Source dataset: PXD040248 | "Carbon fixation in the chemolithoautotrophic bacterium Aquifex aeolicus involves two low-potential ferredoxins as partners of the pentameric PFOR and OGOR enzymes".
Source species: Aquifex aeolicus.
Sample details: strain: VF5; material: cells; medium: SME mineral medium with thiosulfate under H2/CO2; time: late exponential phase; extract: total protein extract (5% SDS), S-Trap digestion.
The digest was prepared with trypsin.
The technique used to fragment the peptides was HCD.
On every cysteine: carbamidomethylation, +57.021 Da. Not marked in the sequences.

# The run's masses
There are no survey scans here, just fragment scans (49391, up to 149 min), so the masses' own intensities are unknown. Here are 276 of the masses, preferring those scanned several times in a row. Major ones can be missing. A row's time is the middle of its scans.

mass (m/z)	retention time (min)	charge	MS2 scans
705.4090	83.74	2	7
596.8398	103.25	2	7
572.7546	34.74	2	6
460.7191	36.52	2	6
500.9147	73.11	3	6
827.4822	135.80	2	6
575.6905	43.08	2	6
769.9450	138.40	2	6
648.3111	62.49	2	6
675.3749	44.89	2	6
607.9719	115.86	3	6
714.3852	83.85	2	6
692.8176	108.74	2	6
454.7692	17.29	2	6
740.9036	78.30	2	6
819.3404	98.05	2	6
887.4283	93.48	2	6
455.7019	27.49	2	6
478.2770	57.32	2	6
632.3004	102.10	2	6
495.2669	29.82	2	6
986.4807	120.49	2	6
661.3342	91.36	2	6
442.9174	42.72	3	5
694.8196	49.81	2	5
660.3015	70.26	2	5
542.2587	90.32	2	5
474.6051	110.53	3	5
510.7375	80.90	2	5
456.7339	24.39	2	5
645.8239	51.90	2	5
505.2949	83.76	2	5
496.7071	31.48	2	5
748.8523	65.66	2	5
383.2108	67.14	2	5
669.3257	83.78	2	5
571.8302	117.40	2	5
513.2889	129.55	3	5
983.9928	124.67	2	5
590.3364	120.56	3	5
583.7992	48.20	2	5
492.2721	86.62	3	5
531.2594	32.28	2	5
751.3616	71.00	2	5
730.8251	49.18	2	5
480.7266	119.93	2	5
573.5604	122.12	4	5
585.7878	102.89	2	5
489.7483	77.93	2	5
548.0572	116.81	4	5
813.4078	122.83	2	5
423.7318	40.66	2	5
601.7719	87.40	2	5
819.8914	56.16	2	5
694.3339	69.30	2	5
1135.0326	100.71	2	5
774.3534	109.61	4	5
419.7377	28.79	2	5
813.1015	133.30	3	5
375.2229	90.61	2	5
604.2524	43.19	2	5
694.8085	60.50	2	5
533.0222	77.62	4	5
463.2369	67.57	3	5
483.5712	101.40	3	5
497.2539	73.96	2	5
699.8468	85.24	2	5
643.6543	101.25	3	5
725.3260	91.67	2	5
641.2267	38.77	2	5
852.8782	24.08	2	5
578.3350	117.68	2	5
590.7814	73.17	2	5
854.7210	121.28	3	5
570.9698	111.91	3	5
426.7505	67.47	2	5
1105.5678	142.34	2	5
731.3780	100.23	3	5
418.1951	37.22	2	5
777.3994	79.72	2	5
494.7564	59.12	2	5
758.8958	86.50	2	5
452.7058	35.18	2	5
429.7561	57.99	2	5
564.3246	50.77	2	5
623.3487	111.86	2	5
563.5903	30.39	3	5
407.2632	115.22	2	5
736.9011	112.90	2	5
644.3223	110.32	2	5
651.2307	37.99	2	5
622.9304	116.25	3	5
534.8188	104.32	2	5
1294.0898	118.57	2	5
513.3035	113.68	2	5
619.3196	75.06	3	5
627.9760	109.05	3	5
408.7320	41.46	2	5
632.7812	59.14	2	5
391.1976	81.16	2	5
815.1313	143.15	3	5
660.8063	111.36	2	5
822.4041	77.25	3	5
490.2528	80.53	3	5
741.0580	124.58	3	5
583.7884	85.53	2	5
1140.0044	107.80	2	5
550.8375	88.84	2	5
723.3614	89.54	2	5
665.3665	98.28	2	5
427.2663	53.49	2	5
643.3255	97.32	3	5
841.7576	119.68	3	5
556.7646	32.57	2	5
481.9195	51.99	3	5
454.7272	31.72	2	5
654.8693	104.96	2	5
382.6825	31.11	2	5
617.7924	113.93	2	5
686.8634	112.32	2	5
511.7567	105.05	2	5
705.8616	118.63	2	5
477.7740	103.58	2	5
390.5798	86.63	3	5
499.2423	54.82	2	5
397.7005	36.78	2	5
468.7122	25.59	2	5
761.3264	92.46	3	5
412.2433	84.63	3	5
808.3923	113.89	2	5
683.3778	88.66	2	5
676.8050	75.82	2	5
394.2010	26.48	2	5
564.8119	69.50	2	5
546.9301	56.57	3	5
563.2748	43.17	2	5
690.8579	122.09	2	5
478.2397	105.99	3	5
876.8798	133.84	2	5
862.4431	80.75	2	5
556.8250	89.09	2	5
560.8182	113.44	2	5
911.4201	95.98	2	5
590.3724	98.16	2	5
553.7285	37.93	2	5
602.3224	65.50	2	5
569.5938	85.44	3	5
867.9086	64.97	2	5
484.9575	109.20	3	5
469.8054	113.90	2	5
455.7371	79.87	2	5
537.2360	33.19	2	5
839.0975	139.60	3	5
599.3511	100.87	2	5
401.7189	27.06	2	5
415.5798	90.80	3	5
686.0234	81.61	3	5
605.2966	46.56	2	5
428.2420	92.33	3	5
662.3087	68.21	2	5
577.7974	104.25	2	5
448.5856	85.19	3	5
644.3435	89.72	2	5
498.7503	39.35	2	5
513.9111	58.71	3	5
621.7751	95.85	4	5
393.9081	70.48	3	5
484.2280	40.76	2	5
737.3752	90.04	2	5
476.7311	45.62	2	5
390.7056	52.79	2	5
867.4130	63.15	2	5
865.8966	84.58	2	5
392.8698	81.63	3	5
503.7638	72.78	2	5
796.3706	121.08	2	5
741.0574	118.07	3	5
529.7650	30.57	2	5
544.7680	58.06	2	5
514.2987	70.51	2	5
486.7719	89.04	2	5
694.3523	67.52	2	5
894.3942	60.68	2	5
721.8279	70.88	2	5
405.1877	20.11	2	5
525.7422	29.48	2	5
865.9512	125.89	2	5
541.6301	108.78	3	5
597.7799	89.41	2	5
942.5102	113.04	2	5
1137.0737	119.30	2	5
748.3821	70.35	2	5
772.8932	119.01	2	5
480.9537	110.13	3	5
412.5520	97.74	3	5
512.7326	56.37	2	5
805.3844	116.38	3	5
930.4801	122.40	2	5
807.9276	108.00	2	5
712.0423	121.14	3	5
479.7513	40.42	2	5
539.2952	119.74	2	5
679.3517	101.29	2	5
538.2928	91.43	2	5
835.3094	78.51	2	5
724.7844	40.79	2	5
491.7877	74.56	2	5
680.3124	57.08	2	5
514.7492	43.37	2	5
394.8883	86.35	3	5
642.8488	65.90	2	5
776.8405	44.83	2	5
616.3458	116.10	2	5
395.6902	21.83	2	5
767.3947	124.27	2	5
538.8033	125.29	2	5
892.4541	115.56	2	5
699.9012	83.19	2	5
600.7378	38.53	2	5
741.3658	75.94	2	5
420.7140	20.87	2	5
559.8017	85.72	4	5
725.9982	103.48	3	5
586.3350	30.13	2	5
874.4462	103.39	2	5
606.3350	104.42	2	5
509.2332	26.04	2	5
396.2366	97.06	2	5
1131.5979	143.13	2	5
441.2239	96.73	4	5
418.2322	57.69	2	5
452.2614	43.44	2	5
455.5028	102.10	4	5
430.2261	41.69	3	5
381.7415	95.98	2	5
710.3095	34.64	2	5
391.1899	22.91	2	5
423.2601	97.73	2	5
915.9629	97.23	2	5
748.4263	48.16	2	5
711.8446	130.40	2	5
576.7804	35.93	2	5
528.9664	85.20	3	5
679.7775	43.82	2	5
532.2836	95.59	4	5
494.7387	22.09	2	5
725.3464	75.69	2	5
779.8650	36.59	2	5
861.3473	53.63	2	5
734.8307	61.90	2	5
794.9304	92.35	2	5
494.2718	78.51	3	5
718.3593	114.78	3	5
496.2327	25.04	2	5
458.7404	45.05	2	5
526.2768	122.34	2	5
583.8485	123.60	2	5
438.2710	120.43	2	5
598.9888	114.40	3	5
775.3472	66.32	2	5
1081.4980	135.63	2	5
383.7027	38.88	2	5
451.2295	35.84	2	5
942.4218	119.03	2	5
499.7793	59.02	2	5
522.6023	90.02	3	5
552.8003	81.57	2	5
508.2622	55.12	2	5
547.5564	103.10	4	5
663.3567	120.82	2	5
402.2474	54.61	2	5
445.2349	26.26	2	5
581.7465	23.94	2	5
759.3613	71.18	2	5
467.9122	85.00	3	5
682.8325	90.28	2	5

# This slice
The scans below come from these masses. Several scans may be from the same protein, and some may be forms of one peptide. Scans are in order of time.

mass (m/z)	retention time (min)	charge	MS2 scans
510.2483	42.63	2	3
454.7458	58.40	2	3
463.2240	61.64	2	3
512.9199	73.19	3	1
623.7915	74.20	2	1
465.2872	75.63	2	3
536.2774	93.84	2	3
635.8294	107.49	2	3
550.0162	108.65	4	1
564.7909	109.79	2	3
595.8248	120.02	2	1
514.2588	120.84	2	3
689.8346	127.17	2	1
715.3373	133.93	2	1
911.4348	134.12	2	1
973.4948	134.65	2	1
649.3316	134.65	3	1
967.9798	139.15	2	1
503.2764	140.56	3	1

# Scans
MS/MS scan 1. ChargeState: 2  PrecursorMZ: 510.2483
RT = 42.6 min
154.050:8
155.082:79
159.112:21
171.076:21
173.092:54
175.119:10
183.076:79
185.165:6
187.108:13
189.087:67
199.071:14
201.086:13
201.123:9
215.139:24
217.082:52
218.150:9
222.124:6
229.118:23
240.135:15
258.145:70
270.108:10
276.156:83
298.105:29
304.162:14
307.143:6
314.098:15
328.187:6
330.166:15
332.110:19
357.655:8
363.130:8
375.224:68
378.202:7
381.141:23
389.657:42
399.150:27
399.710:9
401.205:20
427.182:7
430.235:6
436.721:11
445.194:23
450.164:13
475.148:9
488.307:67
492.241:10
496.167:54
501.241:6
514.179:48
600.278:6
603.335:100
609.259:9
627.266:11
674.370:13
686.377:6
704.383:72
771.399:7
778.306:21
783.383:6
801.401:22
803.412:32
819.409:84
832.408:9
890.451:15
Interpretation: EADTDLVEK
Conf.: high, 99%
Other possibilities: nothing close
Marked peaks:
ion	m/z
y2	276.16
y3	375.22
y4	488.31
y5	603.34
y6	704.38
y7	819.41
y8	890.45
b2	201.09
y2-H2O	258.15
y6-H2O	686.38
y7-H2O	801.40
y7-H2O^2	401.21
y8-H2O^2	436.72
b2-H2O	183.08
b3-H2O	298.11
b4-H2O	399.15
b5-H2O	514.18
b6-H2O	627.27
a2	173.09
parent-H2O^2	501.24
int(DT-CO)	189.09
int(DT-H2O)	199.07
int(DL-CO)	201.12
int(DT)	217.08
int(DL)	229.12
int(DTD-H2O)	314.10
int(DLV)	328.19
int(TDL)	330.17
int(DTD)	332.11
int(DTDL)	445.19

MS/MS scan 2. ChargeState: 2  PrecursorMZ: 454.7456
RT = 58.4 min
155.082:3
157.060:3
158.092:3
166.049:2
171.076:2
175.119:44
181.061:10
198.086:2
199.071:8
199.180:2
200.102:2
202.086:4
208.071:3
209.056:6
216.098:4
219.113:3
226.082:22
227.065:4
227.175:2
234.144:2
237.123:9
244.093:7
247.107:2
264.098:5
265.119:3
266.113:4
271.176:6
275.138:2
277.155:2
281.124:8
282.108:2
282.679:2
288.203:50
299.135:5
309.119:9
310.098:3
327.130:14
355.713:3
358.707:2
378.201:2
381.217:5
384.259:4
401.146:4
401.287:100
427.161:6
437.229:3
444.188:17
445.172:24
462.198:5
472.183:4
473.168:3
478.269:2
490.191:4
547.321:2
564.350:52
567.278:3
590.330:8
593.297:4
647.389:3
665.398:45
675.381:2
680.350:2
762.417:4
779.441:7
Interpretation: ENTYLIR
Conf.: high, 99%
Other possibilities: nothing close
Marked peaks:
ion	m/z
y1	175.12
y2	288.20
y3	401.29
y4	564.35
y4^2	282.68
y5	665.40
y6	779.44
b2	244.09
y1-NH3	158.09
y2-NH3	271.18
y3-NH3	384.26
y4-NH3	547.32
y5-H2O	647.39
y6-NH3	762.42
y6-H2O^2	381.22
b2-H2O	226.08
b2-NH3	227.07
b3-H2O	327.13
b4-H2O	490.19
a2	216.10
int(LI-CO)	199.18
int(LI)	227.18
int(TY-CO)	237.12
int(TY-H2O)	247.11
int(TY)	265.12
int(YL)	277.16
int(TYL)	378.20

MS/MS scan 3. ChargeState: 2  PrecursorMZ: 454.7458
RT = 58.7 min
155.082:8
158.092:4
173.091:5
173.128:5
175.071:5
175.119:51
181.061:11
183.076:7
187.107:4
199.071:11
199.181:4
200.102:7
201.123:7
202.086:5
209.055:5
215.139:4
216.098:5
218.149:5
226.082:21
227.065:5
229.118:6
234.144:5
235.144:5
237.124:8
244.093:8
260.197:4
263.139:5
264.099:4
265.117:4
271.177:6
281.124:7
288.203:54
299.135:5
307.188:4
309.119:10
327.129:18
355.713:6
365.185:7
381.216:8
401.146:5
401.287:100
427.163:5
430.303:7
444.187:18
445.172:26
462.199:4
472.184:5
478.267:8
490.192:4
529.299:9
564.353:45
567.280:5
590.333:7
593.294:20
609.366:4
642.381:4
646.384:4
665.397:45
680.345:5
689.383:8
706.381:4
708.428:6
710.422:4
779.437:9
The same precursor as scan 2 and at about the same time. Shared peaks include that scan's b2, y1, y2, y3, y4, y5 and y6.
Interpretation: ENTYLIR
Conf.: high, 99%
Other possibilities: nothing close
Marked peaks:
ion	m/z
y1	175.12
y2	288.20
y3	401.29
y4	564.35
y5	665.40
y6	779.44
b2	244.09
y1-NH3	158.09
y2-NH3	271.18
y6-H2O^2	381.22
b2-H2O	226.08
b2-NH3	227.07
b3-H2O	327.13
b4-H2O	490.19
a2	216.10
int(TY-CO)	237.12
int(TY)	265.12

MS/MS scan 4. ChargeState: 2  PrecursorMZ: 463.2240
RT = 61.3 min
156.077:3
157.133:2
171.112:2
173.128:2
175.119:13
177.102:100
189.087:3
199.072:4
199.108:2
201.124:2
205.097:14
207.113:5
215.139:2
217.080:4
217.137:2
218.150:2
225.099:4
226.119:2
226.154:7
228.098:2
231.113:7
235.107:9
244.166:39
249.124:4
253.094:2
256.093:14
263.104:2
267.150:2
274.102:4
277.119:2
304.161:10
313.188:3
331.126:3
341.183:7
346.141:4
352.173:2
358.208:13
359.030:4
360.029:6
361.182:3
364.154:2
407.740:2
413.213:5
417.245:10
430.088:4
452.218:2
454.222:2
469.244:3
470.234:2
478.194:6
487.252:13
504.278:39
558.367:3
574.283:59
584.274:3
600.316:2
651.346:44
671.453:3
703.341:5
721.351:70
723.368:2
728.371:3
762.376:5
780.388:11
Interpretation: GFFSENPK
Conf.: high, 99%
Other possibilities: nothing close
Marked peaks:
ion	m/z
y2	244.17
y3	358.21
y4	487.25
y5	574.28
y6	721.35
y6^2	361.18
b2	205.10
y2-H2O	226.15
y3-NH3	341.18
y4-H2O	469.24
y6-H2O	703.34
y6-H2O^2	352.17
a2	177.10
parent-H2O^2	454.22
int(SE-CO)	189.09
int(SE-H2O)	199.07
int(FS-CO)	207.11
int(SE)	217.08
int(FS)	235.11
int(SEN)	331.13
int(FSEN)	478.19
Further peaks fit a co-eluting peptide: GSEFSLER (2+), giving y1 175.12, b3 274.10, y2 304.16, y3 417.25, y4 504.28, y5 651.35, y6 780.39

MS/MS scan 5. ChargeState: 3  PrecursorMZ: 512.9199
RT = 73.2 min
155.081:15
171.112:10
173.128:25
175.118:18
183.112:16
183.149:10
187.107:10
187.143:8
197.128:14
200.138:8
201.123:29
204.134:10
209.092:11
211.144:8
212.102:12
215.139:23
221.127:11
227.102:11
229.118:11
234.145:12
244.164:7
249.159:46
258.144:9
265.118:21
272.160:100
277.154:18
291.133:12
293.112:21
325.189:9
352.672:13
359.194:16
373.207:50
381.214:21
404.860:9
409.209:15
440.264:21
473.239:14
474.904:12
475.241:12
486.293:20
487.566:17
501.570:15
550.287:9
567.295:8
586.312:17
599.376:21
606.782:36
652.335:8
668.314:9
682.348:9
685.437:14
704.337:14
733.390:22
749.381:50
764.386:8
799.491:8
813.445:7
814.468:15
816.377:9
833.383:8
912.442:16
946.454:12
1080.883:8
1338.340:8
Interpretation: NPLHELEGEHFSK
Conf.: fairly high, 90%
Other possibilities: nothing close
Marked peaks:
ion	m/z
y2	234.15
y3	381.21
y6	704.34
y6^2	352.67
y7	833.38
y8	946.45
y10^2	606.78
y10^3	404.86
y12^3	474.90
b2	212.10
b3	325.19
b7-NH3	816.38
y12^3 M+1	475.24

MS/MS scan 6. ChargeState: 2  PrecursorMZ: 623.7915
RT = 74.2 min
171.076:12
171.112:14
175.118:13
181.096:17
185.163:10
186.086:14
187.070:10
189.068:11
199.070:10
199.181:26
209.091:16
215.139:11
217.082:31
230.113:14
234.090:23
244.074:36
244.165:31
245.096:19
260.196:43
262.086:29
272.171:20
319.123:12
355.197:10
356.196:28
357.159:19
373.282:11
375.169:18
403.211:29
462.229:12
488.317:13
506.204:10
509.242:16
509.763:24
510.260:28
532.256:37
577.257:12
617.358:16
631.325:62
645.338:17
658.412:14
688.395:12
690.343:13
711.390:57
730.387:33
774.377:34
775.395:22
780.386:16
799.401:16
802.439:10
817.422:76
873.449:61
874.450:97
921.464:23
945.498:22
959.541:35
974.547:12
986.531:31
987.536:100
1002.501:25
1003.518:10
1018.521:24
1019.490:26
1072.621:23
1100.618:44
Interpretation: DEGQSVVEMPR
Conf.: high, 99%
Other possibilities: nothing close
Marked peaks:
ion	m/z
y1	175.12
y2	272.17
y3	403.21
y4	532.26
y5	631.33
y6	730.39
y7	817.42
y9	1002.50
a2	217.08

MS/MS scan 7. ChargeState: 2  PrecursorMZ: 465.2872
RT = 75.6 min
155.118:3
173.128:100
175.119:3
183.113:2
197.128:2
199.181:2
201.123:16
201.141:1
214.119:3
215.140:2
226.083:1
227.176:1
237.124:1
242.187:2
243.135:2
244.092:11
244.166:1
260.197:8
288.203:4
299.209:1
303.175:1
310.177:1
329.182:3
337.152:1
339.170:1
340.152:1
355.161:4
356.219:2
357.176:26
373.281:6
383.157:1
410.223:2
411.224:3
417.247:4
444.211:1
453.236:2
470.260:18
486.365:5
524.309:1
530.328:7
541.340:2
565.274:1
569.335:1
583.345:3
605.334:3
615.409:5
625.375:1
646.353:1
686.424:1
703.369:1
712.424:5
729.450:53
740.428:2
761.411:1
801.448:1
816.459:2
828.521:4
Interpretation: TVNELLIK
Conf.: high, 99%
Other possibilities: nothing close
Marked peaks:
ion	m/z
y2	260.20
y3	373.28
y4	486.37
y5	615.41
y6	729.45
y7	828.52
b2	201.12
b4	444.21
y2-H2O	242.19
y6-NH3	712.42
y6-H2O^2	356.22
b2-H2O	183.11
a2	173.13
int(LL-CO)	199.18
int(VN)	214.12
int(EL-CO)	215.14
int(NE-H2O)	226.08
int(LL)	227.18
int(EL)	243.14
int(NE)	244.09
int(NEL)	357.18
int(NELL)	470.26

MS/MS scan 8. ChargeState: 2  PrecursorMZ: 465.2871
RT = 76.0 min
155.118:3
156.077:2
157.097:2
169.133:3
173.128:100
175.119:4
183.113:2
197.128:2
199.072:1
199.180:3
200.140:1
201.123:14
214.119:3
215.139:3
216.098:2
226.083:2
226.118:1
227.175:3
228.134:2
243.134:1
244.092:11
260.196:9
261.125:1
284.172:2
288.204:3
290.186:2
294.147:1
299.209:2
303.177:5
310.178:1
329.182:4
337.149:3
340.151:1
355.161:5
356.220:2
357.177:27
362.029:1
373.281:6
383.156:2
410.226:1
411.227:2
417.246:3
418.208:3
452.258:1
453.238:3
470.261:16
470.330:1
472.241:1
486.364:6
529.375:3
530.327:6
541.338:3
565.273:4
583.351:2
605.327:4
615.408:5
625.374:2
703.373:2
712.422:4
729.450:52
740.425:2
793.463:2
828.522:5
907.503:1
Same precursor as scan 7 and at about the same time. Recurring here: that scan's b2, y2, y3, y4, y5, y6 and y7.
Interpretation: TVNELLIK
Conf.: high, 99%
Other possibilities: nothing close
Marked peaks:
ion	m/z
y2	260.20
y3	373.28
y4	486.36
y5	615.41
y6	729.45
y7	828.52
b2	201.12
y6-NH3	712.42
y6-H2O^2	356.22
b2-H2O	183.11
a2	173.13
int(LL-CO)	199.18
int(VN)	214.12
int(EL-CO)	215.14
int(NE-CO)	216.10
int(NE-H2O)	226.08
int(LL)	227.18
int(EL)	243.13
int(NE)	244.09
int(NEL)	357.18
int(NELL)	470.26

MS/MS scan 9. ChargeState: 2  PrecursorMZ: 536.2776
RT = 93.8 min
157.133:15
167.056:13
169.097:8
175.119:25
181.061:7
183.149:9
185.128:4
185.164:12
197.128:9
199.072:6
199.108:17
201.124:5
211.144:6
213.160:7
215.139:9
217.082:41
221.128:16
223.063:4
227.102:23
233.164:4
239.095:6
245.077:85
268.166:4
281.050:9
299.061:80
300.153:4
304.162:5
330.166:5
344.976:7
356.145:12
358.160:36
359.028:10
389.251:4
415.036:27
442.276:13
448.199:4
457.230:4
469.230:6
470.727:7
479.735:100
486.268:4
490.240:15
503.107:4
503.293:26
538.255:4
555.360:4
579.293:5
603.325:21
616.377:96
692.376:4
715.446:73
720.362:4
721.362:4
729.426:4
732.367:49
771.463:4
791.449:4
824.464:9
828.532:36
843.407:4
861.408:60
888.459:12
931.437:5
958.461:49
Interpretation: IPEELWER
Conf.: high, 99%
Other possibilities: nothing close
Marked peaks:
ion	m/z
y1	175.12
y2	304.16
y3	490.24
y4	603.33
y5	732.37
y6	861.41
y7	958.46
y7^2	479.74
b2	211.14
b4	469.23
y7-H2O^2	470.73
a2	183.15
int(PEE)	356.15

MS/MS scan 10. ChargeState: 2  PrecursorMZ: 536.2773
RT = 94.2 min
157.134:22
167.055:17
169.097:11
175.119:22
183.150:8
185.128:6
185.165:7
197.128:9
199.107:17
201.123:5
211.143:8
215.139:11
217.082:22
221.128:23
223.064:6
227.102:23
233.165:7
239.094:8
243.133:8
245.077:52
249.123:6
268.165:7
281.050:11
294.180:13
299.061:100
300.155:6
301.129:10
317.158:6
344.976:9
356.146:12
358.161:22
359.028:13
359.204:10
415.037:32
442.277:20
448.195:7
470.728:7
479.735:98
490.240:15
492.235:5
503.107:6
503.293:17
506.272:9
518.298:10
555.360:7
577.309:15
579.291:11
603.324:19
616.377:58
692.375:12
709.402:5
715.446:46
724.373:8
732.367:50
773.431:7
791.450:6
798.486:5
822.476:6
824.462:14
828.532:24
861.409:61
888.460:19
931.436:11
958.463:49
The same precursor as scan 9 and at about the same time. Shared peaks include that scan's b2, y1, y3, y4, y5, y6, y7 and y7^2.
Interpretation: IPEELWER
Conf.: high, 99%
Other possibilities: nothing close
Marked peaks:
ion	m/z
y1	175.12
y3	490.24
y4	603.32
y5	732.37
y6	861.41
y7	958.46
y7^2	479.74
b2	211.14
y7-H2O^2	470.73
a2	183.15
int(PEE)	356.15

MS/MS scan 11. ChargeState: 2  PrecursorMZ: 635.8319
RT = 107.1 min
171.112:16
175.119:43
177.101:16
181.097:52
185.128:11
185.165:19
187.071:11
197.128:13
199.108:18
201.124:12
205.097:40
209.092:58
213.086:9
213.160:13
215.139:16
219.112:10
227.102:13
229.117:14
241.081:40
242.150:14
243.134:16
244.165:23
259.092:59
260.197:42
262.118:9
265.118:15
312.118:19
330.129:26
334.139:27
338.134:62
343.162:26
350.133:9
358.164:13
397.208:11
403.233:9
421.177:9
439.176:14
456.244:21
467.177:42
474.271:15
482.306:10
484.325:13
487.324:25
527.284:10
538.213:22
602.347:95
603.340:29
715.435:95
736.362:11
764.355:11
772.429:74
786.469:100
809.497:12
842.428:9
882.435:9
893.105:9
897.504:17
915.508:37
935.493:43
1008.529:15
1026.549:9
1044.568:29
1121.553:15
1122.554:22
Interpretation: EPEEAIDNILK
Conf.: high, 99%
Other possibilities: nothing close
Marked peaks:
ion	m/z
y2	260.20
y4	487.32
y5	602.35
y6	715.44
y7	786.47
y8	915.51
y9	1044.57
b2	227.10
y8-H2O	897.50
y9-H2O	1026.55
b2-H2O	209.09
b3-H2O	338.13
b4-H2O	467.18
b5-H2O	538.21
a2	199.11
int(AI)	185.13
int(ID-CO)	201.12
int(ID)	229.12
int(EE-H2O)	241.08
int(EE)	259.09
int(EEA-H2O)	312.12
int(EEA)	330.13
int(IDN)	343.16
int(IDNI)	456.24

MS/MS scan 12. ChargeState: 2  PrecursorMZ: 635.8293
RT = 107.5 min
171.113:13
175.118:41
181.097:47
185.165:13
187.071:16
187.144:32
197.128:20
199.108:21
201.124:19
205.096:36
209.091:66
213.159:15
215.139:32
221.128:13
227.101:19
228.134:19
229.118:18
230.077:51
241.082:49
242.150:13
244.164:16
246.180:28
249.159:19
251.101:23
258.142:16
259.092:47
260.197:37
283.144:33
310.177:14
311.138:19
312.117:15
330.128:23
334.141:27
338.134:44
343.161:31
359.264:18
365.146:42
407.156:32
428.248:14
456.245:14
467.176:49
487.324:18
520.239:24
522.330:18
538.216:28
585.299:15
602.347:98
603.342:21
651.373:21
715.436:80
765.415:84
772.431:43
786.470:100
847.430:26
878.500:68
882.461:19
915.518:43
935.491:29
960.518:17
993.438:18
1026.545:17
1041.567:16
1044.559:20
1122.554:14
The same precursor as scan 11 and at about the same time. The peaks in common include scan 11's b2, y2, y4, y5, y6, y7, y8 and y9.
Interpretation: EPEEAIDNILK
Conf.: high, 99%
Other possibilities: nothing close
Marked peaks:
ion	m/z
y2	260.20
y4	487.32
y5	602.35
y6	715.44
y7	786.47
y8	915.52
y9	1044.56
b2	227.10
y9-H2O	1026.55
b2-H2O	209.09
b3-H2O	338.13
b4-H2O	467.18
b5-H2O	538.22
b9-H2O	993.44
a2	199.11
int(EEA-H2O)	312.12
int(EEA)	330.13
int(IDN)	343.16
int(IDNI)	456.25

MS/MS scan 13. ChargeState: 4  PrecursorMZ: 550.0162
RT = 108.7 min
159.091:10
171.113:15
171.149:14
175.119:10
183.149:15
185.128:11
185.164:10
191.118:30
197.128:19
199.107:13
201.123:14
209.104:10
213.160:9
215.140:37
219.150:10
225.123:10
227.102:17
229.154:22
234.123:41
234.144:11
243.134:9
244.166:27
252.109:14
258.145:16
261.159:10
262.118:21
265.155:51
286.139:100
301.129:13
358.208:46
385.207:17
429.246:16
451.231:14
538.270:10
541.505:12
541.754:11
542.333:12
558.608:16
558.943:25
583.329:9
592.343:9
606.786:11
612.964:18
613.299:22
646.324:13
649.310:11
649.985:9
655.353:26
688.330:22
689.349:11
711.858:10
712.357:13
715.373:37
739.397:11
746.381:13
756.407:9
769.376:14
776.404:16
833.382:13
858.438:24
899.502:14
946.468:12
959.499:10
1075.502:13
Compared with scan 5, this peptide measures about 660.30 Da heavier. Recurring here: scan 5's y2, y7, y8 and y10^2.
Interpretation: NFVYHNPLHELEGEHFSK
Conf.: fairly high, 90%
Other possibilities: nothing close
Marked peaks:
ion	m/z
y2	234.14
y7	833.38
y8	946.47
y9	1075.50
y10^2	606.79
y12^2	711.86
y14^3	558.61
y15^3	612.96
b2	262.12
a2	234.12
y14^3 M+1	558.94
y15^3 M+1	613.30
y12^2 M+1	712.36

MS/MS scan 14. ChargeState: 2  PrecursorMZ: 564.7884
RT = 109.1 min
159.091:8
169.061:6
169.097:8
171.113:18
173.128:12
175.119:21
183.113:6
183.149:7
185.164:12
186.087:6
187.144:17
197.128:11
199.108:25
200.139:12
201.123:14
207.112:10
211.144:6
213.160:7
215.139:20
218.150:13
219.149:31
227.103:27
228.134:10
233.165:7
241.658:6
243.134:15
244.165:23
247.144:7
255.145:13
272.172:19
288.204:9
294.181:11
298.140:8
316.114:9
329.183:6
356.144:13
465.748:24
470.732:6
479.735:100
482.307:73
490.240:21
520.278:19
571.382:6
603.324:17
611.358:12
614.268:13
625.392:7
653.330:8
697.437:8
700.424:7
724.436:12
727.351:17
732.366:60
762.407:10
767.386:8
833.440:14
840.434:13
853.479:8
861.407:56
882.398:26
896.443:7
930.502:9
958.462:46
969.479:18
Compared with scan 9, the neutral mass is about 57.02 Da heavier. Recurring here: that scan's y1, y3, y4, y5, y6, y7 and y7^2.
Interpretation: GIPEELWER
Conf.: high, 99%
Other possibilities: nothing close
Marked peaks:
ion	m/z
y1	175.12
y3	490.24
y4	603.32
y5	732.37
y6	861.41
y7	958.46
y7^2	479.74
b2	171.11
y7-H2O^2	470.73
int(PEE)	356.14
immonium W	159.09

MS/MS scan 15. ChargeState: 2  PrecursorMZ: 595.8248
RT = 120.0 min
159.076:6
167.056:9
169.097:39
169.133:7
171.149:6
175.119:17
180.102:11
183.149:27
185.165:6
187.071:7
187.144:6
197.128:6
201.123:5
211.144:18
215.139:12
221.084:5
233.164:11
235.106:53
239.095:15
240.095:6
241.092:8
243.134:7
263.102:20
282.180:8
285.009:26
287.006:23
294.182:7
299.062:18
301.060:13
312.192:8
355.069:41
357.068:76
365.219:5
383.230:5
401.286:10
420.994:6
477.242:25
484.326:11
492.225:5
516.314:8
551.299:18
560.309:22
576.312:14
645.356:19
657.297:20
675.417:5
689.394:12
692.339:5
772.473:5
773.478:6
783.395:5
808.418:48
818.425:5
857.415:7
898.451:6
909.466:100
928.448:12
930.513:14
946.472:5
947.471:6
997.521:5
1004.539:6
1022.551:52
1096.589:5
Interpretation: APLTYEDLLR
Conf.: high, 99%
Other possibilities: nothing close
Marked peaks:
ion	m/z
y1	175.12
y3	401.29
y4	516.31
y5	645.36
y6	808.42
y7	909.47
y8	1022.55
y9^2	560.31
b2	169.10
b3	282.18
b4	383.23
y8-H2O	1004.54
y9-H2O^2	551.30
b4-H2O	365.22
int(PLT-H2O)	294.18
int(PLT)	312.19

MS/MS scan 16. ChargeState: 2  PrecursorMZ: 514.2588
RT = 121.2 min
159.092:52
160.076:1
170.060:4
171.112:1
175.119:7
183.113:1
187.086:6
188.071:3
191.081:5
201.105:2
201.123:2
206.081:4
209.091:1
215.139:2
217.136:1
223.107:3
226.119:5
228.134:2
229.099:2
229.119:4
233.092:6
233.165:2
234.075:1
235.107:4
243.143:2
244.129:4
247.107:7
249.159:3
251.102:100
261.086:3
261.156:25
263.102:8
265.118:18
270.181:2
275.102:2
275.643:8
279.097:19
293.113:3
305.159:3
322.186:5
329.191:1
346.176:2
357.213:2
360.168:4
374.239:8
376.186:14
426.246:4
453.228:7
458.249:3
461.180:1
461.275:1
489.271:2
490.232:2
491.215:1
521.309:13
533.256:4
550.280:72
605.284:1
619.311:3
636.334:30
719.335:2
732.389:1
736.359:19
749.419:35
Interpretation: DYIDFLNK
Conf.: high, 99%
Other possibilities: nothing close
Marked peaks:
ion	m/z
y2	261.16
y3	374.24
y4	521.31
y5	636.33
y6	749.42
b2	279.10
y2-H2O	243.14
y2-NH3	244.13
y3-NH3	357.21
y5-NH3	619.31
y6-NH3	732.39
b2-H2O	261.09
a2	251.10
int(ID-CO)	201.12
int(LN)	228.13
int(ID)	229.12
int(DF-CO)	235.11
int(DF)	263.10
int(IDF)	376.19
int(IDFL)	489.27
int(DFLN)	490.23

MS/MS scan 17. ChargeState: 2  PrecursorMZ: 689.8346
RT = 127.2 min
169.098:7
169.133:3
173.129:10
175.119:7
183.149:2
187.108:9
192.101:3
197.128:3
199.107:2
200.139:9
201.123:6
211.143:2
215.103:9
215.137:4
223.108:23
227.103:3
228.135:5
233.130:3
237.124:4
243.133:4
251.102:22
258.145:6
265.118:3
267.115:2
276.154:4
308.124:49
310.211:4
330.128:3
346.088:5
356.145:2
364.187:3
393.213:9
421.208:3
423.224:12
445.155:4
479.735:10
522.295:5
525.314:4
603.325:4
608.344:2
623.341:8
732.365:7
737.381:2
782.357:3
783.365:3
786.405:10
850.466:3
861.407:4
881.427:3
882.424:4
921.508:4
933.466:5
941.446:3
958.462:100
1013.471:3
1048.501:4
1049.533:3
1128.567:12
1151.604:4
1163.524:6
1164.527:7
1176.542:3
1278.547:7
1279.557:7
Against scan 14, the neutral mass is about 250.09 Da heavier. Shared peaks include scan 14's y1, y4, y5, y6, y7 and y7^2. Moved by the same mass: scan 14's b2 to 421.21 (b4 here).
Interpretation: SYGIPEELWER
Conf.: high, 99%
Other possibilities: nothing close
Marked peaks:
ion	m/z
y1	175.12
y4	603.33
y5	732.37
y6	861.41
y7	958.46
y7^2	479.74
y9	1128.57
b2	251.10
b3	308.12
b4	421.21
a2	223.11
a4	393.21
int(IP-CO)	183.15
int(PE-CO)	199.11
int(IP)	211.14
int(EL-CO)	215.14
int(PE)	227.10
int(EL)	243.13
int(PEE)	356.15
Further peaks fit a co-eluting peptide: VDDDFYTVFEK (2+), giving b2 215.10, y2 276.15, b3 330.13, y3 423.22, b4 445.16, y4 522.30, y5 623.34, y6 786.41, y7 933.47, y8 1048.50, y9 1163.52, y10 1278.55

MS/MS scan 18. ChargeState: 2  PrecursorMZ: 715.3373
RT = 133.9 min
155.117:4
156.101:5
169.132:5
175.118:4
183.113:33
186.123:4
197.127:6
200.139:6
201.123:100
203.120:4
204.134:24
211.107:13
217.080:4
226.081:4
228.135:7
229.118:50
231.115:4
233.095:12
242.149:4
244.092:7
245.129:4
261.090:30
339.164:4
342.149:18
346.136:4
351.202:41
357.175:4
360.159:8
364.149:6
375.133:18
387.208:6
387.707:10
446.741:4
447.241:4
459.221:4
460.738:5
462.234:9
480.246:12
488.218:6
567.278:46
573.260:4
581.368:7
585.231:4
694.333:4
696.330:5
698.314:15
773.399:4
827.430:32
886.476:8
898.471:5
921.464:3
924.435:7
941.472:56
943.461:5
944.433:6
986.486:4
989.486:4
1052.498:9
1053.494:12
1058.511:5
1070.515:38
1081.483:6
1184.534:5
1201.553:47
Interpretation: EVMENLFSEFGK
Conf.: high, 99%
Other possibilities: nothing close
Marked peaks:
ion	m/z
y2	204.13
y3	351.20
y4	480.25
y5	567.28
y7	827.43
y8	941.47
y9	1070.52
y10	1201.55
b2	229.12
b3	360.16
y2-H2O	186.12
y4-H2O	462.23
y6-H2O	696.33
y9-H2O	1052.50
y9-NH3	1053.49
y10-NH3	1184.53
b2-H2O	211.11
b3-H2O	342.15
b5-H2O	585.23
b6-H2O	698.31
a2	201.12
int(NL-CO)	200.14
int(VM-CO)	203.12
int(SE)	217.08
int(EN-H2O)	226.08
int(NL)	228.14
int(VM)	231.12
int(ME-CO)	233.10
int(EN)	244.09
int(ME)	261.09
int(ENL-H2O)	339.16
int(ENL)	357.18
int(FSE)	364.15
int(MEN)	375.13
int(MENL)	488.22

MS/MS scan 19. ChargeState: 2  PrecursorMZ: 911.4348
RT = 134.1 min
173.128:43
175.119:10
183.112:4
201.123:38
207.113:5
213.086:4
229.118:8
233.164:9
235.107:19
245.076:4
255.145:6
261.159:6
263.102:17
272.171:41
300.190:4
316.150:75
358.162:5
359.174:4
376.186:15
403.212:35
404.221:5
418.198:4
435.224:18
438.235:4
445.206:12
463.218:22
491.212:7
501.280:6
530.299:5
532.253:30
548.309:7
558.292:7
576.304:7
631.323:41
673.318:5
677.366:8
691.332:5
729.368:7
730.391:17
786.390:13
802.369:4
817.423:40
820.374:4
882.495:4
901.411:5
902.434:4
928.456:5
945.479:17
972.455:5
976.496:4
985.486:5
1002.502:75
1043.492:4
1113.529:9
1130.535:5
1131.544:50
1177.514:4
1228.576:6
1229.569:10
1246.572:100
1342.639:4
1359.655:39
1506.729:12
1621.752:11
Relative to scan 6, the neutral mass is about 575.29 Da heavier. Shared peaks include that scan's y1, y2, y3, y4, y5, y6, y7 and y9.
Interpretation: SLDFLDEGQSVVEMPR
Conf.: high, 99%
Other possibilities: nothing close
Marked peaks:
ion	m/z
y1	175.12
y2	272.17
y3	403.21
y4	532.25
y5	631.32
y6	730.39
y7	817.42
y8	945.48
y9	1002.50
y10	1131.54
y11	1246.57
y12	1359.66
y13	1506.73
y14	1621.75
b2	201.12
b3	316.15
b4	463.22
b5	576.30
b6	691.33
b7	820.37
y2-NH3	255.15
y8-NH3	928.46
y10-H2O	1113.53
y12-NH3	1342.64
b2-H2O	183.11
b4-H2O	445.21
b5-H2O	558.29
b6-H2O	673.32
b7-H2O	802.37
a2	173.13
a4	435.22
a5	548.31
parent-H2O^2	902.43
int(LD)	229.12
int(FL-CO)	233.16
int(DF-CO)	235.11
int(DE)	245.08
int(FL)	261.16
int(DF)	263.10
int(LDE)	358.16
int(LDF)	376.19
int(DFLD)	491.21

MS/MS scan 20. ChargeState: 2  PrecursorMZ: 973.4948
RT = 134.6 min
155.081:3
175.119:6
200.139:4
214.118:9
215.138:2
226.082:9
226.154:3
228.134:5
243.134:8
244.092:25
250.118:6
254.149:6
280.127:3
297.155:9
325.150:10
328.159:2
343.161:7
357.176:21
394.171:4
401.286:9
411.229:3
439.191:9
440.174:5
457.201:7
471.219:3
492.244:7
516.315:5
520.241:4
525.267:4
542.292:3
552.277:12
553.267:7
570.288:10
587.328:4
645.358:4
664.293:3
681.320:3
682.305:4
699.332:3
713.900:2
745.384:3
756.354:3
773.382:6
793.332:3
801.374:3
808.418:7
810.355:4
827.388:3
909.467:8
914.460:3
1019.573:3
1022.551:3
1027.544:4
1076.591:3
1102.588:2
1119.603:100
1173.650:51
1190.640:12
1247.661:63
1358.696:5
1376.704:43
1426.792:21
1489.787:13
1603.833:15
Relative to scan 15, this peptide measures about 755.34 Da heavier. Recurring here: scan 15's y1, y3, y4, y5, y6, y7 and y8.
Interpretation: ENVNLEGAPLTYEDLLR
Conf.: high, 99%
Other possibilities: nothing close
Marked peaks:
ion	m/z
y1	175.12
y3	401.29
y4	516.32
y5	645.36
y6	808.42
y7	909.47
y8	1022.55
y9	1119.60
y10	1190.64
y11	1247.66
y12	1376.70
y13	1489.79
y14	1603.83
b2	244.09
b3	343.16
b4	457.20
b5	570.29
b6	699.33
b7	756.35
b8	827.39
y12-H2O	1358.70
b2-H2O	226.08
b3-H2O	325.15
b4-H2O	439.19
b4-NH3	440.17
b5-H2O	552.28
b6-H2O	681.32
b6-NH3	682.31
b8-NH3	810.36
a5	542.29
int(NL-CO)	200.14
int(NV)	214.12
int(LT)	215.14
int(NL)	228.13
int(NVN)	328.16
Further peaks fit a co-eluting peptide: IENYPGVPGPLSGYELLK (2+), giving b2 243.13, b3 357.18, b4 520.24, b7 773.38, y9 1019.57, y10 1076.59, y11 1173.65, y14 1426.79

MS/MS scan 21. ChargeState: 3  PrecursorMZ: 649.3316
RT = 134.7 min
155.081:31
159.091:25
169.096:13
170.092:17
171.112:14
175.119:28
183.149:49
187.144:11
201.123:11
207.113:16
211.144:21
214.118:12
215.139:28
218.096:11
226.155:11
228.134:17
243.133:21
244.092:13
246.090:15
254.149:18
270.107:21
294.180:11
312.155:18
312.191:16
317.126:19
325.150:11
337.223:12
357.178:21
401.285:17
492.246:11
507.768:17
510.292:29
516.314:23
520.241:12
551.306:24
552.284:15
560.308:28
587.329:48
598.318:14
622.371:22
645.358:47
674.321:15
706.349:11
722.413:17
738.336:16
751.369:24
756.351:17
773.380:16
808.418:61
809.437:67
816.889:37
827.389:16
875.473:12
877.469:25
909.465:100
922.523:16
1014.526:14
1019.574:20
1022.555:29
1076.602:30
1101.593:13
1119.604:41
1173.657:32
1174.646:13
The same neutral mass as scan 20, at another charge and at about the same time. Shared peaks include scan 20's y1, y3, y4, y5, y6, y7, y8 and y9.
Interpretation: ENVNLEGAPLTYEDLLR
Conf.: high, 99%
Other possibilities: nothing close
Marked peaks:
ion	m/z
y1	175.12
y3	401.29
y4	516.31
y5	645.36
y6	808.42
y7	909.47
y8	1022.56
y9	1119.60
y9^2	560.31
b2	244.09
b7	756.35
b8	827.39
y9-H2O	1101.59
y9-H2O^2	551.31
b3-H2O	325.15
b5-H2O	552.28
b7-H2O	738.34
int(PLT-H2O)	294.18
int(PLT)	312.19
Further peaks fit a co-eluting peptide: IENYPGVPGPLSGYELLK (3+), giving b2 243.13, b3 357.18, b4 520.24, y6 722.41, b7 773.38, y7 809.44, y8 922.52, y9 1019.57, y10 1076.60, y11 1173.66

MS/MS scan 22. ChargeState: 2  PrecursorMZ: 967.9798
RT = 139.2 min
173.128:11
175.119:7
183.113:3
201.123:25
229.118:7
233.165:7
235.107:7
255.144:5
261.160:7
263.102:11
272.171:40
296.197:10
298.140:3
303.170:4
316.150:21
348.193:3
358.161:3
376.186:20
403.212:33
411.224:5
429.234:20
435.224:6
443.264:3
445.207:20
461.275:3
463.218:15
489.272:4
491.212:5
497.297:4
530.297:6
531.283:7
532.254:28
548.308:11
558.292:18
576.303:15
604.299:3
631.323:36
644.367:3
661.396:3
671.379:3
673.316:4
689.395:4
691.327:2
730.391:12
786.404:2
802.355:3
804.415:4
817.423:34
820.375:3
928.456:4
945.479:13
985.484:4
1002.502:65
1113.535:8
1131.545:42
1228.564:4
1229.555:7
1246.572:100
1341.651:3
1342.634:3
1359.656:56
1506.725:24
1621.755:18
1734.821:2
Relative to scan 19, the neutral mass is about 113.09 Da heavier. The peaks in common include scan 19's y7, y8, y9, y10, y11, y12, y13 and y14. Moved by the same mass: that scan's b3 to 429.23 (b4 here), b4 to 576.30 (b5 here), b6 to 804.42 (b7 here).
Interpretation: LSLDFLDEGQSVVEMPR
Conf.: high, 99%
Other possibilities: nothing close
Marked peaks:
ion	m/z
y1	175.12
y2	272.17
y3	403.21
y4	532.25
y5	631.32
y6	730.39
y7	817.42
y8	945.48
y9	1002.50
y10	1131.55
y11	1246.57
y12	1359.66
y13	1506.73
y14	1621.76
y15	1734.82
b2	201.12
b4	429.23
b5	576.30
b7	804.42
y2-NH3	255.14
y8-NH3	928.46
y9-NH3	985.48
y10-H2O	1113.54
y11-H2O	1228.56
y11-NH3	1229.56
y12-H2O	1341.65
y12-NH3	1342.63
b2-H2O	183.11
b3-H2O	296.20
b4-H2O	411.22
b5-H2O	558.29
b6-H2O	671.38
b7-H2O	786.40
a2	173.13
a5	548.31
int(LD)	229.12
int(FL-CO)	233.17
int(DF-CO)	235.11
int(FL)	261.16
int(DF)	263.10
int(SLD-H2O)	298.14
int(SLD)	316.15
int(LDE)	358.16
int(LDF)	376.19
int(SLDF)	463.22
int(LDFL)	489.27
int(DFLD)	491.21

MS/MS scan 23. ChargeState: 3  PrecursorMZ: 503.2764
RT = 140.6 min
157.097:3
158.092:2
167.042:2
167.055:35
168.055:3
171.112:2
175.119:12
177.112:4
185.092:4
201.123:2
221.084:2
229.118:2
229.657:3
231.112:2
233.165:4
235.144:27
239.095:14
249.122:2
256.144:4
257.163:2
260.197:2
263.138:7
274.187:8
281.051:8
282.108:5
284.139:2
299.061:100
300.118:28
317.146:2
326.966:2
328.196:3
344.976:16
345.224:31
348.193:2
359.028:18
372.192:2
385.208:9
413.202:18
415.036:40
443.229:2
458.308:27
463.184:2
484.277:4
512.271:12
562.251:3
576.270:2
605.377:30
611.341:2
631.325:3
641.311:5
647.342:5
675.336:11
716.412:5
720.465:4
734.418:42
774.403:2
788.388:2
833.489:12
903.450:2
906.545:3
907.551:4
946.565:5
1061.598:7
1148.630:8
Interpretation: VYPSDLVEFLAVR
Conf.: high, 99%
Other possibilities: nothing close
Marked peaks:
ion	m/z
y1	175.12
y2	274.19
y3	345.22
y4	458.31
y4^2	229.66
y5	605.38
y6	734.42
y7	833.49
y8	946.57
y9	1061.60
y10	1148.63
b2	263.14
b5	562.25
b6	675.34
b7	774.40
b8	903.45
y1-NH3	158.09
y2-NH3	257.16
y3-NH3	328.20
y6-H2O	716.41
a2	235.14
a6	647.34
int(PSD-H2O)	282.11
int(PSD)	300.12
int(PSDL)	413.20
int(YPSD)	463.18
int(PSDLV)	512.27
int(PSDLVE)	641.31

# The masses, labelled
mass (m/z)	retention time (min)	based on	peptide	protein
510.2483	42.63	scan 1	EADTDLVEK	dabA
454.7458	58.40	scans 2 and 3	ENTYLIR	dabA
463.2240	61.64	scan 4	GFFSENPK	dabA
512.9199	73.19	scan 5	NPLHELEGEHFSK	dabA
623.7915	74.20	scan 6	DEGQSVVEMPR	dabA
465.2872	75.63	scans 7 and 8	TVNELLIK	dabA
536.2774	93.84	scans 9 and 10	IPEELWER	dabA
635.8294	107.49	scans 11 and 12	EPEEAIDNILK	dabA
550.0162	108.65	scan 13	NFVYHNPLHELEGEHFSK	dabA
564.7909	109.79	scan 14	GIPEELWER	dabA
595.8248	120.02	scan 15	APLTYEDLLR	dabA
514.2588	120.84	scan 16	DYIDFLNK	dabA
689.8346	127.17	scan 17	SYGIPEELWER	dabA
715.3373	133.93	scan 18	EVMENLFSEFGK	dabA
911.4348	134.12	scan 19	SLDFLDEGQSVVEMPR	dabA
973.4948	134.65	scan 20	ENVNLEGAPLTYEDLLR	dabA
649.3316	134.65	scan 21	ENVNLEGAPLTYEDLLR	dabA
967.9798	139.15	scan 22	LSLDFLDEGQSVVEMPR	dabA
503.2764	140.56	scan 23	VYPSDLVEFLAVR	dabA

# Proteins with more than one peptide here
- Scans 1, 2, 3, 4, 5, 6, 7, 8, 9, 10, 11, 12, 13, 14, 15, 16, 17, 18, 19, 20, 21, 22 and 23: 18 peptides of Probable inorganic carbon transporter subunit DabA (dabA, O67026). These scans cover residues 28-45, 64-71, 85-101, 112-127, 130-149, 168-192, 228-249 and 279-291 of its 1007 residues.